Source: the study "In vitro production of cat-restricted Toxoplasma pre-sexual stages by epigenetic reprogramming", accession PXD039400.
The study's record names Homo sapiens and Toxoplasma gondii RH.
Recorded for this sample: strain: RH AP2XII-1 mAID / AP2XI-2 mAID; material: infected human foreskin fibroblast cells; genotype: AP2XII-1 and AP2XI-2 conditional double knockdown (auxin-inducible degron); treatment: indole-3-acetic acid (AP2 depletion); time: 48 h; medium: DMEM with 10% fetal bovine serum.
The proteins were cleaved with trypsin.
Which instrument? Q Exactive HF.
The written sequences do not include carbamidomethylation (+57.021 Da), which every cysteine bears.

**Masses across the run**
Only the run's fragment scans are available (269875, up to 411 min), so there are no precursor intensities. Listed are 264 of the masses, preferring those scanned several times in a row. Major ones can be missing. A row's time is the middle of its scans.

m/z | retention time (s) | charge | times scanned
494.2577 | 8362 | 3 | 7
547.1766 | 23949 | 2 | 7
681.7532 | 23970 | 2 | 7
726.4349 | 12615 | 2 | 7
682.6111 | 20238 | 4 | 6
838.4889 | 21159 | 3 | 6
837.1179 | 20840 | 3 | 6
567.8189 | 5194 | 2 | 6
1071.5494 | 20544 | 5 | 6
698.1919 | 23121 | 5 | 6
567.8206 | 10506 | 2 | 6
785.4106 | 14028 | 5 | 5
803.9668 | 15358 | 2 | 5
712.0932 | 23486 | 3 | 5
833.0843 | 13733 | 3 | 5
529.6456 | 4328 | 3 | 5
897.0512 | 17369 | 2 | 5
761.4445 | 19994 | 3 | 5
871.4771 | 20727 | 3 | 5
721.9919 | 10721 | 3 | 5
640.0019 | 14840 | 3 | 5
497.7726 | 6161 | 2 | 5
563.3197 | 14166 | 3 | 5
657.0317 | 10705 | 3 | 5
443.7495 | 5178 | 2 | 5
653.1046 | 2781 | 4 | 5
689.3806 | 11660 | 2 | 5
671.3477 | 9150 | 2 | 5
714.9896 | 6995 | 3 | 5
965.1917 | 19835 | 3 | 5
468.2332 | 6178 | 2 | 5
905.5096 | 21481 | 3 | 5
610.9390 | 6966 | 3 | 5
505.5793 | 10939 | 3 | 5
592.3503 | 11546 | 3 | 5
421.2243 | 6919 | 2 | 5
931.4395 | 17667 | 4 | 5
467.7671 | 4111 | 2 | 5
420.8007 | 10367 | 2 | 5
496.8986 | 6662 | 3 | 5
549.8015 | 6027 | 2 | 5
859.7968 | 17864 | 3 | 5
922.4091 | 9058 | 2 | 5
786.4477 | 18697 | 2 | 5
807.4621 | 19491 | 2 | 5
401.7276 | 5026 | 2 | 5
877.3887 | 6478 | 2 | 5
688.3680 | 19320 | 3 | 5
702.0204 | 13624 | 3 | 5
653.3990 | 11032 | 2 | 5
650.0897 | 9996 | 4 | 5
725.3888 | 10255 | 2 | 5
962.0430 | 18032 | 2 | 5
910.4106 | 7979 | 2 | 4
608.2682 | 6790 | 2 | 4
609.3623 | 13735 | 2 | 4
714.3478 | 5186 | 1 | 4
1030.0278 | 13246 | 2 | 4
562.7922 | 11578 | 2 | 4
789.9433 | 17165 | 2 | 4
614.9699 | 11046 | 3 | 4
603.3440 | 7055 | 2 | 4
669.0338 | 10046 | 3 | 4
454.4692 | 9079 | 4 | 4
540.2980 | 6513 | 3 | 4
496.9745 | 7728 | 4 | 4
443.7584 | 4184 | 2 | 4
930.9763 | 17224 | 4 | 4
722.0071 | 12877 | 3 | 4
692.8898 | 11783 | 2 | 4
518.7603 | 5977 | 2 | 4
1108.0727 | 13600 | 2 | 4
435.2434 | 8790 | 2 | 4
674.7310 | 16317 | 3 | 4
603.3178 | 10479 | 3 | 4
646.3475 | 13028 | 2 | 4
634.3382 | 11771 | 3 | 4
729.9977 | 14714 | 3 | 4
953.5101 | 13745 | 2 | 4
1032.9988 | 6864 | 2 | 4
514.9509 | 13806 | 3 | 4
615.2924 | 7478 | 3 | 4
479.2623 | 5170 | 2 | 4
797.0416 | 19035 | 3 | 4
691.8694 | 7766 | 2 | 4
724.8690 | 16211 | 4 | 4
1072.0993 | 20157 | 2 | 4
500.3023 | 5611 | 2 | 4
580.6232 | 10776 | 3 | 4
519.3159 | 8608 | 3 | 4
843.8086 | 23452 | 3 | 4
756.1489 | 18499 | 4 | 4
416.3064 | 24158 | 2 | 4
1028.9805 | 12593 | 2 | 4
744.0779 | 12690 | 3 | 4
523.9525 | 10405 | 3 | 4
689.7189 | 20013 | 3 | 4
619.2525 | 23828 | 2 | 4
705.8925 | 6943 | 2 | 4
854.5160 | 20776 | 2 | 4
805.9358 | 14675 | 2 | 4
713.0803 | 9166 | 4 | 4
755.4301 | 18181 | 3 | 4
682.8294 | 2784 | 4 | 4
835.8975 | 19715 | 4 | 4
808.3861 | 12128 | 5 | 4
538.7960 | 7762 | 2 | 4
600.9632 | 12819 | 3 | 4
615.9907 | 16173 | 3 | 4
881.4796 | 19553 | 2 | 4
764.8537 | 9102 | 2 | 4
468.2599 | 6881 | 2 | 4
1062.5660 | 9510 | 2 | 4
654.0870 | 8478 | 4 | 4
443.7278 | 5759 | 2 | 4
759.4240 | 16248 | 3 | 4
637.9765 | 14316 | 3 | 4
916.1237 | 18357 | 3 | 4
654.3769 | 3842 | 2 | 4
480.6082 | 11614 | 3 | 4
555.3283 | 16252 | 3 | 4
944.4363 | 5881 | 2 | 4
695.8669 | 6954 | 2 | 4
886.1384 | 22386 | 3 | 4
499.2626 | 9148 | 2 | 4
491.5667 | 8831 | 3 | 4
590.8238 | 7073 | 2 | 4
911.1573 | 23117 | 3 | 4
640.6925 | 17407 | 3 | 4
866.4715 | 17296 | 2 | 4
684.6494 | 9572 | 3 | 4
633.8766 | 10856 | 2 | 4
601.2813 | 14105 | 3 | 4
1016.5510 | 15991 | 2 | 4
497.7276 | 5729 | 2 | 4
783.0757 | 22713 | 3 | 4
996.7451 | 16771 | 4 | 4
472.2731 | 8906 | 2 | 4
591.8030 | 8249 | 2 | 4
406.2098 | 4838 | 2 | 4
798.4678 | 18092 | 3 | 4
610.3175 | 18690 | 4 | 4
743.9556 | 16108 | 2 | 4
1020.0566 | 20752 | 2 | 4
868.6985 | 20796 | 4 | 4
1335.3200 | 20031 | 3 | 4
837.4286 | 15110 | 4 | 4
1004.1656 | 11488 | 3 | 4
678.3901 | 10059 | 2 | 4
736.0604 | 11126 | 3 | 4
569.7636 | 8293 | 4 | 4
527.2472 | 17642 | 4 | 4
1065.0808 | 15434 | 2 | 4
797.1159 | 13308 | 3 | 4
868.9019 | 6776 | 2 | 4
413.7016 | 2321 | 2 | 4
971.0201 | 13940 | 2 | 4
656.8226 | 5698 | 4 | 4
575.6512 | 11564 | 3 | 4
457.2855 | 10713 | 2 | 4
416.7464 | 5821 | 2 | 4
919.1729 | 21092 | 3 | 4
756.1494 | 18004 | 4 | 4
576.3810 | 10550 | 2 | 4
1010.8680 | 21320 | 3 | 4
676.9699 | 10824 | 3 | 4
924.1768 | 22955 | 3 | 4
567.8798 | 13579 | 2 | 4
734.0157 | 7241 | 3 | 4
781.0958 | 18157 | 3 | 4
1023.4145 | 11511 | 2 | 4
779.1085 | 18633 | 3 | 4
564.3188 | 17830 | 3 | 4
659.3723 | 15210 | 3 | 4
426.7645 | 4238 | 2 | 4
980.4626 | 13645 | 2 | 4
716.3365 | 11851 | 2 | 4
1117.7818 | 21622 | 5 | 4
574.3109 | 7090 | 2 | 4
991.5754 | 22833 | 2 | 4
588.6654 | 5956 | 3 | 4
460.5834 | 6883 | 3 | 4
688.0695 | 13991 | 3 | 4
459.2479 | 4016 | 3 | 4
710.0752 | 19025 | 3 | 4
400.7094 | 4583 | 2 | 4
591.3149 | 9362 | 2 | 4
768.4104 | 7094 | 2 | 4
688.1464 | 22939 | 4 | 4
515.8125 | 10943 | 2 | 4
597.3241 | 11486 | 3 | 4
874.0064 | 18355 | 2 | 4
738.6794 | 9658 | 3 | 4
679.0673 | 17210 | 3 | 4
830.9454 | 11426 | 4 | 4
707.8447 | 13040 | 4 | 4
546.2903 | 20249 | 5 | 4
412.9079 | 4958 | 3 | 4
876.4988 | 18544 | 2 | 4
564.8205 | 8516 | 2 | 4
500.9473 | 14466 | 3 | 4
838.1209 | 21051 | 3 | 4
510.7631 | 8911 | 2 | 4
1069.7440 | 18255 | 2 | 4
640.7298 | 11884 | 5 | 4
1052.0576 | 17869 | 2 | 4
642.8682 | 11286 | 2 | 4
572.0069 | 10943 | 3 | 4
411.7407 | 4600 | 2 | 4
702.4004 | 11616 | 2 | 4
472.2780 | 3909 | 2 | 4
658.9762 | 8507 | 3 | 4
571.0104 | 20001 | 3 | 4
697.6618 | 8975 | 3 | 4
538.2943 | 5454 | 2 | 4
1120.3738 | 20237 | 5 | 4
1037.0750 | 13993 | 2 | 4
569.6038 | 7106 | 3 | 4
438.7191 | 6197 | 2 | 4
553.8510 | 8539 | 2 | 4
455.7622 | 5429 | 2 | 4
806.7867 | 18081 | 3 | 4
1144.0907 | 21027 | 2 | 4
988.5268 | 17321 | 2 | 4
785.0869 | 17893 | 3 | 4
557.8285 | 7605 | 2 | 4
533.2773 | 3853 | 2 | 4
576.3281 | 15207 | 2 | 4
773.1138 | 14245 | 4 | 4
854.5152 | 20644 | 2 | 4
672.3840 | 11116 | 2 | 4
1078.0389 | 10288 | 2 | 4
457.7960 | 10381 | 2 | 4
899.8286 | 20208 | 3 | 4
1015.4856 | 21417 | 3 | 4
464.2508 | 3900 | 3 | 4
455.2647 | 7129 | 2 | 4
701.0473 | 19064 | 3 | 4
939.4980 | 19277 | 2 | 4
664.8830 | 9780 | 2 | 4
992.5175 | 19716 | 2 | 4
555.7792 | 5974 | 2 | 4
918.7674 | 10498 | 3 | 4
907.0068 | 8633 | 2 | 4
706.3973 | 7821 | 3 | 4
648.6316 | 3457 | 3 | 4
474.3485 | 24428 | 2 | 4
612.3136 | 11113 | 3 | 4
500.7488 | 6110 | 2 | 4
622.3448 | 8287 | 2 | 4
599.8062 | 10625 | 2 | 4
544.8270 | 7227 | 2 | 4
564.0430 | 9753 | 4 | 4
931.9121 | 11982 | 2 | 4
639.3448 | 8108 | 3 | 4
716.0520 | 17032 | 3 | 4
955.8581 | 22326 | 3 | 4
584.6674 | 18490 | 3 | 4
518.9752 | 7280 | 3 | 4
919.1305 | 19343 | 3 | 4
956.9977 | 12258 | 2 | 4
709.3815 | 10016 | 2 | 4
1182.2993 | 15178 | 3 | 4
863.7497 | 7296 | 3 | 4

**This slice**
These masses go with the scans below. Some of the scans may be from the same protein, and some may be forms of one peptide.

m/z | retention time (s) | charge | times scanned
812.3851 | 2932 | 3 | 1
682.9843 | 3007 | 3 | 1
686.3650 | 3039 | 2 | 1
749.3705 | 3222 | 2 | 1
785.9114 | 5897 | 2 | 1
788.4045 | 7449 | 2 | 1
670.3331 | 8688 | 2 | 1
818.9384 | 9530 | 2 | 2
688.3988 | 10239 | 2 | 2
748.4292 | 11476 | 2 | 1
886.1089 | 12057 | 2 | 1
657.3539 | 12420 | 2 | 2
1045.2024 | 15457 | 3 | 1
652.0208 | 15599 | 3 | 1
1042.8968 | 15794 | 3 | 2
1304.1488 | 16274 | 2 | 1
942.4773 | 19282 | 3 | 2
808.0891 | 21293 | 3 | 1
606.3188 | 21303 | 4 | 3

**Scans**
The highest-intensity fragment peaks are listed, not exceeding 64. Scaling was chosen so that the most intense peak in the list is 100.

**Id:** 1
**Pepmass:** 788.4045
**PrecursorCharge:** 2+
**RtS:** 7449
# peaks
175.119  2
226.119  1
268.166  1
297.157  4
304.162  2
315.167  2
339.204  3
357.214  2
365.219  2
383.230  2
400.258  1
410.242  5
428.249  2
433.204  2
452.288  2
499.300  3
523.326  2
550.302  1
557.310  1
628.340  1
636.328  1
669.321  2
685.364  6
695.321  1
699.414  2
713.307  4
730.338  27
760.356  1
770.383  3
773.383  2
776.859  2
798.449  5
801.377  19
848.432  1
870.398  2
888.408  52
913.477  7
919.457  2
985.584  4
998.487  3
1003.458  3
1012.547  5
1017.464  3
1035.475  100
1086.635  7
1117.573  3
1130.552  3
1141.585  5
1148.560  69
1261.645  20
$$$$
What it could be:
  AAATLLFSAPAEEER (prob. 99%)
Ions assigned: 175.119 -> y1+, 304.162 -> y2+, 433.204 -> y3+, 730.338 -> y6+, 801.377 -> y7+, 888.408 -> y8+, 1035.475 -> y9+, 1148.560 -> y10+, 1261.645 -> y11+, 315.167 -> b4+, 428.249 -> b5+, 713.307 -> y6-NH3+, 870.398 -> y8-H2O+, 1017.464 -> y9-H2O+, 1130.552 -> y10-H2O+, 297.157 -> b4-H2O+, 410.242 -> b5-H2O+, 523.326 -> b6-H2O+, 400.258 -> a5+, 357.214 -> internal-AATL

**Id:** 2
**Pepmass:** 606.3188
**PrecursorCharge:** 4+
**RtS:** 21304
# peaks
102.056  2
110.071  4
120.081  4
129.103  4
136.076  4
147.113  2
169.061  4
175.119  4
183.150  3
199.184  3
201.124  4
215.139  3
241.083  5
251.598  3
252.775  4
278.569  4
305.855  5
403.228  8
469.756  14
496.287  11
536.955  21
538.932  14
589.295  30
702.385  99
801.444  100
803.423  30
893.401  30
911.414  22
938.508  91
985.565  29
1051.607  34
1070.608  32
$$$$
What it could be:
  EGEELDKQVTELLHVIGEIDR (prob. 90%)
Ions assigned: 175.119 -> y1+, 403.228 -> y3+, 589.295 -> y5+, 702.385 -> y6+, 801.444 -> y7+, 938.508 -> y8+, 469.756 -> y8++, 1051.607 -> y9+, 169.061 -> b2-H2O+, 911.414 -> b8-H2O+, 102.056 -> a1+, 201.124 -> internal-VT, 110.071 -> H immonium

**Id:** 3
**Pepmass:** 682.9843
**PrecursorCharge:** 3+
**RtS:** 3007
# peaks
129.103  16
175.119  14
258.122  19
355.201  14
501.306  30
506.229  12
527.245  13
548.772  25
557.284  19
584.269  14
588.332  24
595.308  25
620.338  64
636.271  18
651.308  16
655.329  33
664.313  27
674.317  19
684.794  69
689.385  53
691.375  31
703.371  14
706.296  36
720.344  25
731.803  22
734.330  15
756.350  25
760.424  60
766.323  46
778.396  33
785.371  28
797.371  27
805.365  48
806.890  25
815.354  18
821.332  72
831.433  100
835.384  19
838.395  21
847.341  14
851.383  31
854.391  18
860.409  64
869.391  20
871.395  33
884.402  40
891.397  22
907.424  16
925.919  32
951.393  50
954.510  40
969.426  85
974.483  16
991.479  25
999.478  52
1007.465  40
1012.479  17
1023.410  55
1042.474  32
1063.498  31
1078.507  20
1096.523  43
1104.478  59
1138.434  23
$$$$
What it could be:
  TPEGPLSDGDSCAATSPEKK (prob. 99%)
Ions assigned: 501.306 -> y4+, 588.332 -> y5+, 689.385 -> y6+, 760.424 -> y7+, 991.479 -> y9+, 1078.507 -> y10+, 860.409 -> y17++, 595.308 -> b6+, 797.371 -> b8+, 854.391 -> b9+, 969.426 -> b10+, 129.103 -> y1-H2O+, 851.383 -> y17-H2O++, 951.393 -> b10-H2O+, 355.201 -> internal-PEK

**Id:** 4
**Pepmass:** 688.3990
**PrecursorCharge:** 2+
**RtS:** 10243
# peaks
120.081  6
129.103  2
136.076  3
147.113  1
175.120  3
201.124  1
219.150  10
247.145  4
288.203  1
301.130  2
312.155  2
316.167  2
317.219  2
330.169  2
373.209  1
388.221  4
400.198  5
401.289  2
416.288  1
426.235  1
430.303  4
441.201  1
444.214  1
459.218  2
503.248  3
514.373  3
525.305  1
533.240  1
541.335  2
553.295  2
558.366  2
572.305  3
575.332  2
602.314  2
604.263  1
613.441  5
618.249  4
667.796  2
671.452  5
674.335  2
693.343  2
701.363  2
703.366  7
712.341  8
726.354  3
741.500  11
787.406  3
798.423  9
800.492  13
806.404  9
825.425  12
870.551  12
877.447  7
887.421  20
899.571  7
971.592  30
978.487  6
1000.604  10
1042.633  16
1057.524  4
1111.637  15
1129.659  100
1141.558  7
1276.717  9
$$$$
What it could be:
  VFSATEQVLLLR (prob. 90%)
Ions assigned: 175.120 -> y1+, 288.203 -> y2+, 401.289 -> y3+, 514.373 -> y4+, 613.441 -> y5+, 741.500 -> y6+, 870.551 -> y7+, 971.592 -> y8+, 1042.633 -> y9+, 1129.659 -> y10+, 247.145 -> b2+, 316.167 -> b3-H2O+, 219.150 -> a2+, 120.081 -> F immonium
Likely also present: FVETVELQIGLK, 2+, precursor 688.40. Ions: 147.113 -> y1+, 317.219 -> y3+, 430.303 -> y4+, 558.366 -> y5+, 800.492 -> y7+, 1000.604 -> y9+

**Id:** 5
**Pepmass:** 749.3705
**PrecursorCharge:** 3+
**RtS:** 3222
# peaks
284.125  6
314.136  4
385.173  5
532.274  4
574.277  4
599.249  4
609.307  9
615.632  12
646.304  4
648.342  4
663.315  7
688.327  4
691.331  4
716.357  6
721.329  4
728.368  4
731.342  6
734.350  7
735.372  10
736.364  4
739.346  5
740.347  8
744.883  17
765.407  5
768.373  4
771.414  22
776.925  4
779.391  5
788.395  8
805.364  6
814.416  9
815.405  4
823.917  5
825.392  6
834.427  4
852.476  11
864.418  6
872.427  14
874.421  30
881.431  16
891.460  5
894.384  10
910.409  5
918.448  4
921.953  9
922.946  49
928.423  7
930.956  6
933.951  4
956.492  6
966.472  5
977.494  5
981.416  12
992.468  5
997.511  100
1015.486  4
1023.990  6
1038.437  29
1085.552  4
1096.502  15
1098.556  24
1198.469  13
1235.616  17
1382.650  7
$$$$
What it could be:
  TPDAVDASPGVHTPEPAGGASGVR via the M+1 peak (prob. 90%)
Ions assigned: 771.414 -> y9+, 997.511 -> y11+, 1098.556 -> y12+, 1235.616 -> y13+, 744.883 -> y16++, 788.395 -> y17++, 823.917 -> y18++, 881.431 -> y19++, 930.956 -> y20++, 966.472 -> y21++, 1023.990 -> y22++, 314.136 -> b3+, 385.173 -> b4+, 574.277 -> b12++, 609.307 -> y13-H2O++, 736.364 -> y16-NH3++, 779.391 -> y17-H2O++, 815.405 -> y18-NH3++, 872.427 -> y19-H2O++, 921.953 -> y20-H2O++, 1015.486 -> y22-NH3++, 992.468 -> b11-H2O+, 284.125 -> internal-PDA

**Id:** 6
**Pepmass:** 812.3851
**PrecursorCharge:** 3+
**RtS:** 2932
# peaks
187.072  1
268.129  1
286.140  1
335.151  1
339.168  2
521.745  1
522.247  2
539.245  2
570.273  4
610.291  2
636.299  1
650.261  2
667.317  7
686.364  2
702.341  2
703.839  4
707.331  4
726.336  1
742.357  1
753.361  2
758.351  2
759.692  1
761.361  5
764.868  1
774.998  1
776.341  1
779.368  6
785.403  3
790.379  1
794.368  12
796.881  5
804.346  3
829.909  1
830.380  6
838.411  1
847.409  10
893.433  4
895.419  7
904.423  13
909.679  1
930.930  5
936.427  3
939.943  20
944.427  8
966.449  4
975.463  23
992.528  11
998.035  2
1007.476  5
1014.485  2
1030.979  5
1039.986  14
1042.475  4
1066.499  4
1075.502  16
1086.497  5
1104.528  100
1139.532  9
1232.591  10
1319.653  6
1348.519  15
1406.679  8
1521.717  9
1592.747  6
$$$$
What it could be:
  EGVAEAANTADSSKPNVSASESASR (prob. 99%)
Ions assigned: 636.299 -> y6+, 707.331 -> y7+, 794.368 -> y8+, 893.433 -> y9+, 1007.476 -> y10+, 1104.528 -> y11+, 1319.653 -> y13+, 1406.679 -> y14+, 703.839 -> y14++, 1521.717 -> y15+, 761.361 -> y15++, 1592.747 -> y16+, 796.881 -> y16++, 847.409 -> y17++, 904.423 -> y18++, 939.943 -> y19++, 975.463 -> y20++, 1039.986 -> y21++, 1075.502 -> y22++, 187.072 -> b2+, 286.140 -> b3+, 895.419 -> y18-H2O++, 930.930 -> y19-H2O++, 966.449 -> y20-H2O++, 1030.979 -> y21-H2O++, 1066.499 -> y22-H2O++, 268.129 -> b3-H2O+, 339.168 -> b4-H2O+, 539.245 -> b6-H2O+
Likely also present: ICDECNYGSYQGR, 2+, precursor 811.32. Ions: 610.291 -> y5+, 667.317 -> y6+, 830.380 -> y7+, 944.427 -> y8+, 1348.519 -> y11+

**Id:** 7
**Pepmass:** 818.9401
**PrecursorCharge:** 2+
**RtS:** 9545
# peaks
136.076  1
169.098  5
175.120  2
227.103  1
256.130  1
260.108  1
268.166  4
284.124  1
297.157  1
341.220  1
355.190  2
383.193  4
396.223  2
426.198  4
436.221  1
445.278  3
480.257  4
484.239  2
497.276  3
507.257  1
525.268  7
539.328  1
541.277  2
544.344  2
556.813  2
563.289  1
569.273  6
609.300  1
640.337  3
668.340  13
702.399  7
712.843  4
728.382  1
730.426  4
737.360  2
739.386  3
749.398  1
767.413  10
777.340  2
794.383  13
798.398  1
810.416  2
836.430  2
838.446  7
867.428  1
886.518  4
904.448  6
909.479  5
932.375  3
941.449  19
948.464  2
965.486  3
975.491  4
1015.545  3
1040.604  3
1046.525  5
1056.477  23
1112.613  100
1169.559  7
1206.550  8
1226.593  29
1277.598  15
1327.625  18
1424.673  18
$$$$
What it could be:
  GAEPAVPEGVWVVAAGK (prob. 90%)
Ions assigned: 445.278 -> y5+, 544.344 -> y6+, 730.426 -> y7+, 886.518 -> y9+, 1112.613 -> y11+, 556.813 -> y11++, 426.198 -> b5+, 525.268 -> b6+, 507.257 -> b6-H2O+, 497.276 -> a6+, 268.166 -> internal-PAV, 284.124 -> internal-PEG, 341.220 -> internal-VVAA, 383.193 -> internal-VPEG, 569.273 -> internal-PEGVW, 668.340 -> internal-PEGVWV

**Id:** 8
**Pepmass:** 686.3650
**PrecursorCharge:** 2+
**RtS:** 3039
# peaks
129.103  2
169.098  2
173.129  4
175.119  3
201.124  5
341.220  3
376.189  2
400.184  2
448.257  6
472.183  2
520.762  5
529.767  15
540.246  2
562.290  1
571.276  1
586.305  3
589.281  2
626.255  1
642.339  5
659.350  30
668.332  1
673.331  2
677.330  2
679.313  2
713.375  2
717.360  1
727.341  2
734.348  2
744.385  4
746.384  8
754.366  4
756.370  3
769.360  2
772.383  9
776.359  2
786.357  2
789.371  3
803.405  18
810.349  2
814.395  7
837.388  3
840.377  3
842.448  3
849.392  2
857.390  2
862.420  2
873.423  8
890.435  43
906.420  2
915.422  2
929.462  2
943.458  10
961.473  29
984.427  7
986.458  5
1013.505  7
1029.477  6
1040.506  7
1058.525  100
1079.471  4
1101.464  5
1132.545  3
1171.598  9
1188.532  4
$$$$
What it could be:
  TVLPASGSPGASATR (prob. 99%)
Ions assigned: 175.119 -> y1+, 562.290 -> y6+, 659.350 -> y7+, 746.384 -> y8+, 803.405 -> y9+, 890.435 -> y10+, 961.473 -> y11+, 1058.525 -> y12+, 529.767 -> y12++, 586.305 -> y13++, 201.124 -> b2+, 943.458 -> y11-H2O+, 1040.506 -> y12-H2O+, 520.762 -> y12-H2O++, 173.129 -> a2+, 169.098 -> internal-PA, 400.184 -> internal-PASGS

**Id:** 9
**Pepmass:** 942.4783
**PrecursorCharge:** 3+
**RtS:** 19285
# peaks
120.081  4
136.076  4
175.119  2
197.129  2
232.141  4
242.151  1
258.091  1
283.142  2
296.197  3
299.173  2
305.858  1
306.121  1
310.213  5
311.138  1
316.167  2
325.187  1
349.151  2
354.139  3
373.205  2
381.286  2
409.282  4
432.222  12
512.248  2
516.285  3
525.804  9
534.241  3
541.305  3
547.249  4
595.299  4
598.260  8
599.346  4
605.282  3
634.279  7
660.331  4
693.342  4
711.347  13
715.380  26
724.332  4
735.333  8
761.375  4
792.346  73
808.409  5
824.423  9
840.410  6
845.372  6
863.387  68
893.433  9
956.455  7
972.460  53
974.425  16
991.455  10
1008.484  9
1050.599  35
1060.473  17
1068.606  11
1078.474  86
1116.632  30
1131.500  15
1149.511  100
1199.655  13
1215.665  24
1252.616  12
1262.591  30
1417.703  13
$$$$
What it could be:
  VPVLPFASLGSFYGQLASQAGTSDAEGR (prob. 99%)
Ions assigned: 175.119 -> y1+, 232.141 -> y2+, 432.222 -> y4+, 547.249 -> y5+, 634.279 -> y6+, 735.333 -> y7+, 792.346 -> y8+, 863.387 -> y9+, 991.455 -> y10+, 1078.474 -> y11+, 1149.511 -> y12+, 1262.591 -> y13+, 724.332 -> y15++, 197.129 -> b2+, 296.197 -> b3+, 409.282 -> b4+, 1068.606 -> b11+, 1215.665 -> b12+, 845.372 -> y9-H2O+, 974.425 -> y10-NH3+, 1060.473 -> y11-H2O+, 1131.500 -> y12-H2O+, 1050.599 -> b11-H2O+, 381.286 -> a4+, 242.151 -> internal-QL, 283.142 -> internal-FY-CO, 299.173 -> internal-GQL, 310.213 -> internal-PVL, 311.138 -> internal-FY, 316.167 -> internal-PFA, 349.151 -> internal-YGQ, 516.285 -> internal-PFASL, 120.081 -> F immonium, 136.076 -> Y immonium

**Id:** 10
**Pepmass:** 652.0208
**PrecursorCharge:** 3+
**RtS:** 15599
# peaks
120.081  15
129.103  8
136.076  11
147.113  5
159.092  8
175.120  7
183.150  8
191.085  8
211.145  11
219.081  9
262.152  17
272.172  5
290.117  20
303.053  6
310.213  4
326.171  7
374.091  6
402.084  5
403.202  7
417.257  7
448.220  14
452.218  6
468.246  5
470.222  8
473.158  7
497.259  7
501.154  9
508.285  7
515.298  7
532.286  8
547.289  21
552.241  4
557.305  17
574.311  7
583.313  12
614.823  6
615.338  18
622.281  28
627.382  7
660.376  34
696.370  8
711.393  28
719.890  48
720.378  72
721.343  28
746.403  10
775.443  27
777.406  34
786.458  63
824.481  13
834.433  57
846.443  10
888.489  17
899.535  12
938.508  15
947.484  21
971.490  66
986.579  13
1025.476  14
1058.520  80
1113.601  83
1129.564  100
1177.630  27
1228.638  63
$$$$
What it could be:
  SMALLPLVASHLVASSDSR (prob. 99%)
Ions assigned: 175.120 -> y1+, 262.152 -> y2+, 622.281 -> y6+, 721.343 -> y7+, 834.433 -> y8+, 971.490 -> y9+, 1058.520 -> y10+, 1129.564 -> y11+, 1228.638 -> y12+, 614.823 -> y12++, 719.890 -> y14++, 219.081 -> b2+, 290.117 -> b3+, 403.202 -> b4+, 191.085 -> a2+, 183.150 -> internal-LP-CO, 211.145 -> internal-LP, 310.213 -> internal-PLV

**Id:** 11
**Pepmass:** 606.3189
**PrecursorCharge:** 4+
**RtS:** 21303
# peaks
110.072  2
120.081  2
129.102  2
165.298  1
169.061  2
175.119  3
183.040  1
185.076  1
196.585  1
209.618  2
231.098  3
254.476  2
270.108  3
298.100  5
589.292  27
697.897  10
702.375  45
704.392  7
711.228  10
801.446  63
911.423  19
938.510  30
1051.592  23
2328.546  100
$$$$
The same precursor as scan 2 and at about the same time. Recurring here: scan 2's y1+, y5+, y6+, y7+, y8+ and y9+.
What it could be:
  EGEELDKQVTELLHVIGEIDR (prob. 90%)
Ions assigned: 175.119 -> y1+, 589.292 -> y5+, 702.375 -> y6+, 801.446 -> y7+, 938.510 -> y8+, 1051.592 -> y9+, 697.897 -> y12++, 169.061 -> b2-H2O+, 298.100 -> b3-H2O+, 911.423 -> b8-H2O+, 231.098 -> internal-TE, 110.072 -> H immonium

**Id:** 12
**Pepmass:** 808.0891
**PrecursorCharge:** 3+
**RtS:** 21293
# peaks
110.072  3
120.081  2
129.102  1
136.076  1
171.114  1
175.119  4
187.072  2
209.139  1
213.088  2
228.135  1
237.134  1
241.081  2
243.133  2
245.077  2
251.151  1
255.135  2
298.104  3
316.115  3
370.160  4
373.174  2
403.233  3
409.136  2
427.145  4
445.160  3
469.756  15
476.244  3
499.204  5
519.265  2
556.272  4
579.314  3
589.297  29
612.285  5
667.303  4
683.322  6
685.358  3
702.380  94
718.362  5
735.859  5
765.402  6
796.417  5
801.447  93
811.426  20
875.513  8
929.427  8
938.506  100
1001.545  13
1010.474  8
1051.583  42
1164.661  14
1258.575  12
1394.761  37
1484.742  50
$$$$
Same neutral mass as scan 2, in a different charge state and at about the same time. Recurring here: that scan's y1+, y3+, y5+, y6+, y7+, y8+ and y8++.
What it could be:
  EGEELDKQVTELLHVIGEIDR (prob. 99%)
Ions assigned: 175.119 -> y1+, 403.233 -> y3+, 589.297 -> y5+, 702.380 -> y6+, 801.447 -> y7+, 938.506 -> y8+, 469.756 -> y8++, 1051.583 -> y9+, 1164.661 -> y10+, 1394.761 -> y12+, 875.513 -> y15++, 187.072 -> b2+, 316.115 -> b3+, 445.160 -> b4+, 929.427 -> b8+, 1258.575 -> b11+, 1484.742 -> b13+, 685.358 -> y6-NH3+, 298.104 -> b3-H2O+, 427.145 -> b4-H2O+, 1010.474 -> b9-H2O+, 556.272 -> b10-H2O++, 171.114 -> internal-IG, 209.139 -> internal-HV-CO, 228.135 -> internal-QV, 237.134 -> internal-HV, 243.133 -> internal-EL, 251.151 -> internal-LH, 110.072 -> H immonium

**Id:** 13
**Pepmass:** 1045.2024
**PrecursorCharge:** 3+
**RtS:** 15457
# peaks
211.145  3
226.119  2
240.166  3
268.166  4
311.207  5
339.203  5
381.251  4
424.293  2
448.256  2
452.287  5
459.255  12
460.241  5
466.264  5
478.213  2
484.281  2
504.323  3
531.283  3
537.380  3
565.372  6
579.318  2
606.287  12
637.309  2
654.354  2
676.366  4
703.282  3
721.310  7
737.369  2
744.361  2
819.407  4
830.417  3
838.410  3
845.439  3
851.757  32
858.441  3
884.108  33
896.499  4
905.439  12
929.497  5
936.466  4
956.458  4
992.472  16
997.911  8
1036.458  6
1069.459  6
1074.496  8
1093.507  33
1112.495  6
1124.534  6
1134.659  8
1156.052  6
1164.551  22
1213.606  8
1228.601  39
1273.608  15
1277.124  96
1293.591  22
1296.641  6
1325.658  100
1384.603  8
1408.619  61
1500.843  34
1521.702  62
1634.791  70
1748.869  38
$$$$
What it could be:
  LPVSSPPPLVGDVCTLVEGGDDRIEAPSEK (prob. 90%)
Ions assigned: 460.241 -> y4+, 531.283 -> y5+, 929.497 -> y8+, 1273.608 -> y12+, 637.309 -> y12++, 858.441 -> y16++, 1228.601 -> y23++, 1277.124 -> y24++, 1325.658 -> y25++, 211.145 -> b2+, 484.281 -> b5+, 466.264 -> b5-H2O+, 504.323 -> internal-PPPLV, 579.318 -> internal-PPLVGD

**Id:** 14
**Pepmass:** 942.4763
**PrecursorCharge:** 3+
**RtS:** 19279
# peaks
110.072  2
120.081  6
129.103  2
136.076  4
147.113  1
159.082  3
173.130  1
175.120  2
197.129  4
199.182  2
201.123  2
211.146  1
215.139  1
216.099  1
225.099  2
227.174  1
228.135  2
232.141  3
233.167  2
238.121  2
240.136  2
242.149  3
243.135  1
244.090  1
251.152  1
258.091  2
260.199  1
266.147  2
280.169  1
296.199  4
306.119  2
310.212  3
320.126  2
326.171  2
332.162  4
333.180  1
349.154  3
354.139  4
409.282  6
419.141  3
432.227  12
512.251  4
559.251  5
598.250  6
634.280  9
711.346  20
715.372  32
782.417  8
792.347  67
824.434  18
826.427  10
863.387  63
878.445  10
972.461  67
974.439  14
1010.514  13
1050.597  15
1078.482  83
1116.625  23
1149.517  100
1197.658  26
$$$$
The same precursor as scan 9 and at about the same time. Recurring here: that scan's b4+, y1+, y2+, y6+, y8+, y9+, y11+ and y12+.
What it could be:
  VPVLPFASLGSFYGQLASQAGTSDAEGR (prob. 90%)
Ions assigned: 175.120 -> y1+, 232.141 -> y2+, 634.280 -> y6+, 792.347 -> y8+, 863.387 -> y9+, 1078.482 -> y11+, 1149.517 -> y12+, 197.129 -> b2+, 296.199 -> b3+, 409.282 -> b4+, 1050.597 -> b11-H2O+, 1197.658 -> b12-H2O+, 173.130 -> internal-SL-CO, 201.123 -> internal-SL, 211.146 -> internal-LP, 216.099 -> internal-SQ, 242.149 -> internal-QL, 310.212 -> internal-PVL, 349.154 -> internal-YGQ, 120.081 -> F immonium, 136.076 -> Y immonium

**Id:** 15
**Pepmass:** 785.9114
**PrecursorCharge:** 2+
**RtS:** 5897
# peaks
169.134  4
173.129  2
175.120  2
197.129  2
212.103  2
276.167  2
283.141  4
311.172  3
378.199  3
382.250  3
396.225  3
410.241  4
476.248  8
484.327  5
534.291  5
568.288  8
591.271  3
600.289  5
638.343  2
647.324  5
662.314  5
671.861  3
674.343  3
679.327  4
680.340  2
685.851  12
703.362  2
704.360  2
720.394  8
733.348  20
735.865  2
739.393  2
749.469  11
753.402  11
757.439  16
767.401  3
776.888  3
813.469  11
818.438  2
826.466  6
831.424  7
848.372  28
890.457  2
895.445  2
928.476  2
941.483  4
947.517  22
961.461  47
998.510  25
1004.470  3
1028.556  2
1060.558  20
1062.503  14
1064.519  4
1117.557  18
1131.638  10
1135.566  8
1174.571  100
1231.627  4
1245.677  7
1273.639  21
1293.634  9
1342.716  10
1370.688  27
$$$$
What it could be:
  TVPVGGVLDAADAETR (prob. 99%)
Ions assigned: 175.120 -> y1+, 276.167 -> y2+, 476.248 -> y4+, 591.271 -> y5+, 662.314 -> y6+, 733.348 -> y7+, 848.372 -> y8+, 961.461 -> y9+, 1117.557 -> y11+, 1174.571 -> y12+, 1273.639 -> y13+, 1370.688 -> y14+, 685.851 -> y14++, 173.129 -> a2+, 169.134 -> internal-VP-CO, 197.129 -> internal-VP, 311.172 -> internal-PVGG, 410.241 -> internal-PVGGV

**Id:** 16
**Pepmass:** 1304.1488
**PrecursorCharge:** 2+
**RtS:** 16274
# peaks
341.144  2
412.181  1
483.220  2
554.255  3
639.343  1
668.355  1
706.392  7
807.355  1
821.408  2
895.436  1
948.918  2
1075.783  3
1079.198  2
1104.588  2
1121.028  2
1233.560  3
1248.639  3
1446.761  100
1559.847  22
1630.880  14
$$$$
What it could be:
  GDFSSPGGEAAALPTGSAVLDSLSPFR via the M+1 peak (prob. 90%)
Ions assigned: 706.392 -> y6+, 821.408 -> y7+, 1104.588 -> y10+, 1248.639 -> y12+, 1446.761 -> y14+, 1559.847 -> y15+, 1630.880 -> y16+, 341.144 -> internal-PGGE, 412.181 -> internal-PGGEA, 483.220 -> internal-PGGEAA

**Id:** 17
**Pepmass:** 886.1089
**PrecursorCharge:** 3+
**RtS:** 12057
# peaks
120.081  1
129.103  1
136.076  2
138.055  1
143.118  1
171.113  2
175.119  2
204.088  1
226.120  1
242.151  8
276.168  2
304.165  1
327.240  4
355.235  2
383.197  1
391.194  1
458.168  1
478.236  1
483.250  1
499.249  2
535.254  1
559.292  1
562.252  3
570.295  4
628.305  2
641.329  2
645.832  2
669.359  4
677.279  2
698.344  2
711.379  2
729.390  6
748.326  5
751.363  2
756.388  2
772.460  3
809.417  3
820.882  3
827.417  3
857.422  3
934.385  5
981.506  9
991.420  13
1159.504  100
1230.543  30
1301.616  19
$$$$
What it could be:
  AVAIPSATAAAVSAATAAPAGWADEEER via the M+2 peak (prob. 90%)
Ions assigned: 175.119 -> y1+, 304.165 -> y2+, 562.252 -> y4+, 677.279 -> y5+, 748.326 -> y6+, 934.385 -> y7+, 991.420 -> y8+, 1159.504 -> y10+, 1230.543 -> y11+, 171.113 -> b2+, 242.151 -> b3+, 355.235 -> b4+, 143.118 -> a2+, 327.240 -> a4+, 226.120 -> internal-PAG

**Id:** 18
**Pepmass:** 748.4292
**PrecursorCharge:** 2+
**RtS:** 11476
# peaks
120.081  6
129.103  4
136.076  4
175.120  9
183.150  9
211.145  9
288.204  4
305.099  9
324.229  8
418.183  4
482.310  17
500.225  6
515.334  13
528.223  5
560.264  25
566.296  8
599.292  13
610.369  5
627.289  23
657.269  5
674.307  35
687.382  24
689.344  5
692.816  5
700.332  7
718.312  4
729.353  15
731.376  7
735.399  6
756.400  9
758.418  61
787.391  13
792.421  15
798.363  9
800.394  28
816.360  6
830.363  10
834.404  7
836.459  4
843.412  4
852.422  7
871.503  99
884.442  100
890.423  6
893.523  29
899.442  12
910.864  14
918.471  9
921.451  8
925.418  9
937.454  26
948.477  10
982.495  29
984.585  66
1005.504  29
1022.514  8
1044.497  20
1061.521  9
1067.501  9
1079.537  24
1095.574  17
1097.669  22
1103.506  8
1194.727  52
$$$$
What it could be:
  ATEPLIIAGDLNLR (prob. 99%)
Ions assigned: 175.120 -> y1+, 288.204 -> y2+, 515.334 -> y4+, 687.382 -> y6+, 758.418 -> y7+, 871.503 -> y8+, 984.585 -> y9+, 1097.669 -> y10+, 1194.727 -> y11+, 324.229 -> internal-PLI

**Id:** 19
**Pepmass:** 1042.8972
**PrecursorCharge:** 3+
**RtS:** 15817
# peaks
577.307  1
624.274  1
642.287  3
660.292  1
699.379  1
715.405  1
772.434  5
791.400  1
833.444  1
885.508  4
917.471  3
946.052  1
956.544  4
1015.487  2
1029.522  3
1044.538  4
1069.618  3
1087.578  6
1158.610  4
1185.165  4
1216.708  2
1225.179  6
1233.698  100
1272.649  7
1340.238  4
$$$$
What it could be:
  GSGASSGGVPPPERPPPPSVVFLALGTSPAALR via the M+1 peak (prob. 90%)
Ions assigned: 715.405 -> y7+, 772.434 -> y8+, 885.508 -> y9+, 956.544 -> y10+, 1069.618 -> y11+, 1216.708 -> y12+, 1185.165 -> y23++, 1233.698 -> y24++, 1340.238 -> y27++, 660.292 -> b9+, 1225.179 -> y24-NH3++, 642.287 -> b9-H2O+, 577.307 -> internal-PPPER

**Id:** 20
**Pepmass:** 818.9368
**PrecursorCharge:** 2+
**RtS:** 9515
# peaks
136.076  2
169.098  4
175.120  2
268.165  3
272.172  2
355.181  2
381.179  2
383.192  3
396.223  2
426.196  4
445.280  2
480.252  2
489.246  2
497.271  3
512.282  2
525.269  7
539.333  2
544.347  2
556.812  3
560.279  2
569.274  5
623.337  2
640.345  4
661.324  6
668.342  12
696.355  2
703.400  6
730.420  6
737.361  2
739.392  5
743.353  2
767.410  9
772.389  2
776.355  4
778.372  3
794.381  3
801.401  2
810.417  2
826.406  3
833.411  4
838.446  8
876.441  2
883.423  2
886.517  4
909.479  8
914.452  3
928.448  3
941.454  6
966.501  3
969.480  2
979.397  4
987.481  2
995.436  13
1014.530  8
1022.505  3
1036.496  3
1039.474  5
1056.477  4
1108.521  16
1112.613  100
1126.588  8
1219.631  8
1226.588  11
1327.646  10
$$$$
The same precursor as scan 7. Shared peaks include that scan's b5+, b6+, y5+, y6+, y7+, y9+, y11+ and y11++.
What it could be:
  GAEPAVPEGVWVVAAGK (prob. 90%)
Ions assigned: 445.280 -> y5+, 544.347 -> y6+, 730.420 -> y7+, 886.517 -> y9+, 1112.613 -> y11+, 556.812 -> y11++, 426.196 -> b5+, 525.269 -> b6+, 497.271 -> a6+, 268.165 -> internal-PAV, 383.192 -> internal-VPEG, 569.274 -> internal-PEGVW, 668.342 -> internal-PEGVWV

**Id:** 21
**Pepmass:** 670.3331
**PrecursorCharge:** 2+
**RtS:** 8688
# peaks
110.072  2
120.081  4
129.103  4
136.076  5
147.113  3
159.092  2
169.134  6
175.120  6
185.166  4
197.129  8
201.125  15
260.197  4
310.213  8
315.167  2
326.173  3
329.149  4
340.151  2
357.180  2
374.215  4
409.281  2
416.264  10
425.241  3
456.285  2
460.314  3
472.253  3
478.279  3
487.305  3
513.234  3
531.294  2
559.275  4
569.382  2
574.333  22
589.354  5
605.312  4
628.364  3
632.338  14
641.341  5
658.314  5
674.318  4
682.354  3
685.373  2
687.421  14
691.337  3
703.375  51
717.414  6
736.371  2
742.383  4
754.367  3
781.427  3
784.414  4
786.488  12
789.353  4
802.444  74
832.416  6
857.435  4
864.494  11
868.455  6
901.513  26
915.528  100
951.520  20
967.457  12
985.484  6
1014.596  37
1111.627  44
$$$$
What it could be:
  DICSFQESLLK (prob. 90%)
Ions assigned: 147.113 -> y1+, 260.197 -> y2+, 460.314 -> y4+, 589.354 -> y5+, 717.414 -> y6+, 864.494 -> y7+, 951.520 -> y8+, 129.103 -> y1-H2O+, 201.125 -> a2+, 120.081 -> F immonium
Likely also present: DIPVLVATDVAAR, 2+, precursor 670.39. Ions: 175.120 -> y1+, 326.173 -> b3+, 416.264 -> y4+, 425.241 -> b4+, 632.338 -> y6+, 703.375 -> y7+, 802.444 -> y8+, 915.528 -> y9+, 1014.596 -> y10+

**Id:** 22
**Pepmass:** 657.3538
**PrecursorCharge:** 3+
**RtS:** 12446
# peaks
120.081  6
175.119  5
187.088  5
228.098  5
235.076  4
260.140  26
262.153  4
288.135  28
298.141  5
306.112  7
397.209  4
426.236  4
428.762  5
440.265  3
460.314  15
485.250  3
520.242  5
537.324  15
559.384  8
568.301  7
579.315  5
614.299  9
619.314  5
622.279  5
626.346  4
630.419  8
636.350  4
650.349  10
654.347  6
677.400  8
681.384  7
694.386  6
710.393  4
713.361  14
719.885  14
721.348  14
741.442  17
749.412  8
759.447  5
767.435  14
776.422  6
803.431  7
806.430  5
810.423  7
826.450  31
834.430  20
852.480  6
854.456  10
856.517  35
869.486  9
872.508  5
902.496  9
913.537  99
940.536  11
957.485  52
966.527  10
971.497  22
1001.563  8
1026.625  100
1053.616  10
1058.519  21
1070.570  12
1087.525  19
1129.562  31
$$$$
Compared with scan 10, the neutral mass is about 16.00 Da heavier. Shared peaks include that scan's y2+, y6+, y7+, y8+, y9+, y10+, y11+ and y14++. Shifted by that mass: that scan's b2+ to 235.076, b3+ to 306.112.
What it could be:
  SM[+15.9949]ALLPLVASHLVASSDSR (prob. 99%)
Ions assigned: 175.119 -> y1+, 262.153 -> y2+, 622.279 -> y6+, 721.348 -> y7+, 834.430 -> y8+, 971.497 -> y9+, 1058.519 -> y10+, 1129.562 -> y11+, 719.885 -> y14++, 776.422 -> y15++, 235.076 -> b2+, 306.112 -> b3+, 710.393 -> b14++, 767.435 -> y15-H2O++
Likely also present: SSALMLVEFYR, 2+, precursor 658.34. Ions: 485.250 -> y3+, 713.361 -> y5+, 826.450 -> y6+, 957.485 -> y7+, 1070.570 -> y8+

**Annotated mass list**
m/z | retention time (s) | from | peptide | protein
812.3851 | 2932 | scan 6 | EGVAEAANTADSSKPNVSASESASR | Endonuclease/exonuclease/phosphatase domain-containing protein (B6KHC4)
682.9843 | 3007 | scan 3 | TPEGPLSDGDSCAATSPEKK | Thioesterase domain-containing protein (A0A7J6K8S5)
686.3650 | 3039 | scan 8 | TVLPASGSPGASATR | Signal recognition particle domain protein (A0A7J6K0D9)
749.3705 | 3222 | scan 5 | TPDAVDASPGVHTPEPAGGASGVR via the M+1 peak | Thioesterase domain-containing protein (A0A7J6K8S5)
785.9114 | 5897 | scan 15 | TVPVGGVLDAADAETR | Thioesterase domain-containing protein (A0A7J6K8S5)
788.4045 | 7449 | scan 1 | AAATLLFSAPAEEER | Signal recognition particle domain protein (A0A7J6K0D9)
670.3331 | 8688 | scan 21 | DICSFQESLLK | Signal recognition particle domain protein (A0A7J6K0D9)
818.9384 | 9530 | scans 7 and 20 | GAEPAVPEGVWVVAAGK | Thioesterase domain-containing protein (A0A7J6K8S5)
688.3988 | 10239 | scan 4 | VFSATEQVLLLR | Signal recognition particle domain protein (A0A7J6K0D9)
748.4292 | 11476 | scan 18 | ATEPLIIAGDLNLR | Endonuclease/exonuclease/phosphatase domain-containing protein (B6KHC4)
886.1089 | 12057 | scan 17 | AVAIPSATAAAVSAATAAPAGWADEEER via the M+2 peak | Signal recognition particle domain protein (A0A7J6K0D9)
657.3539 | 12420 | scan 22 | SM[+15.9949]ALLPLVASHLVASSDSR | Signal recognition particle domain protein (A0A7J6K0D9)
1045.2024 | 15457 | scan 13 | LPVSSPPPLVGDVCTLVEGGDDRIEAPSEK | Signal recognition particle domain protein (A0A7J6K0D9)
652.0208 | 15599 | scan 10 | SMALLPLVASHLVASSDSR | Signal recognition particle domain protein (A0A7J6K0D9)
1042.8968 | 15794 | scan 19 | GSGASSGGVPPPERPPPPSVVFLALGTSPAALR via the M+1 peak | Signal recognition particle domain protein (A0A7J6K0D9)
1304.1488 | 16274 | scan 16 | GDFSSPGGEAAALPTGSAVLDSLSPFR via the M+1 peak | Signal recognition particle domain protein (A0A7J6K0D9)
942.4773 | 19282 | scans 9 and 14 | VPVLPFASLGSFYGQLASQAGTSDAEGR | Signal recognition particle domain protein (A0A7J6K0D9)
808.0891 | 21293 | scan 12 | EGEELDKQVTELLHVIGEIDR | Signal recognition particle domain protein (A0A7J6K0D9)
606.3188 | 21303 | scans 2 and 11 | EGEELDKQVTELLHVIGEIDR | Signal recognition particle domain protein (A0A7J6K0D9)

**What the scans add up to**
- Scans 1, 2, 4, 8, 9, 10, 11, 12, 13, 14, 16, 17, 19, 21 and 22: 11 peptides of Signal recognition particle domain protein (TGRH88_041450, A0A7J6K0D9, Toxoplasma gondii). These scans cover residues 233-262, 311-337, 353-371, 382-414, 422-449, 560-574, 604-631, 907-933, 963-973 and 1019-1039 of its 1057 residues.
- Scans 3, 5, 7, 15 and 20: 4 peptides of Thioesterase domain-containing protein (TGRH88_026310, A0A7J6K8S5, Toxoplasma gondii). These scans cover residues 56-71, 125-168 and 300-316 of its 330 residues.
- Scans 6 and 18: 2 peptides of Endonuclease/exonuclease/phosphatase domain-containing protein (BN1205_002750, B6KHC4, Toxoplasma gondii). These scans cover residues 222-246 and 408-421 of its 541 residues.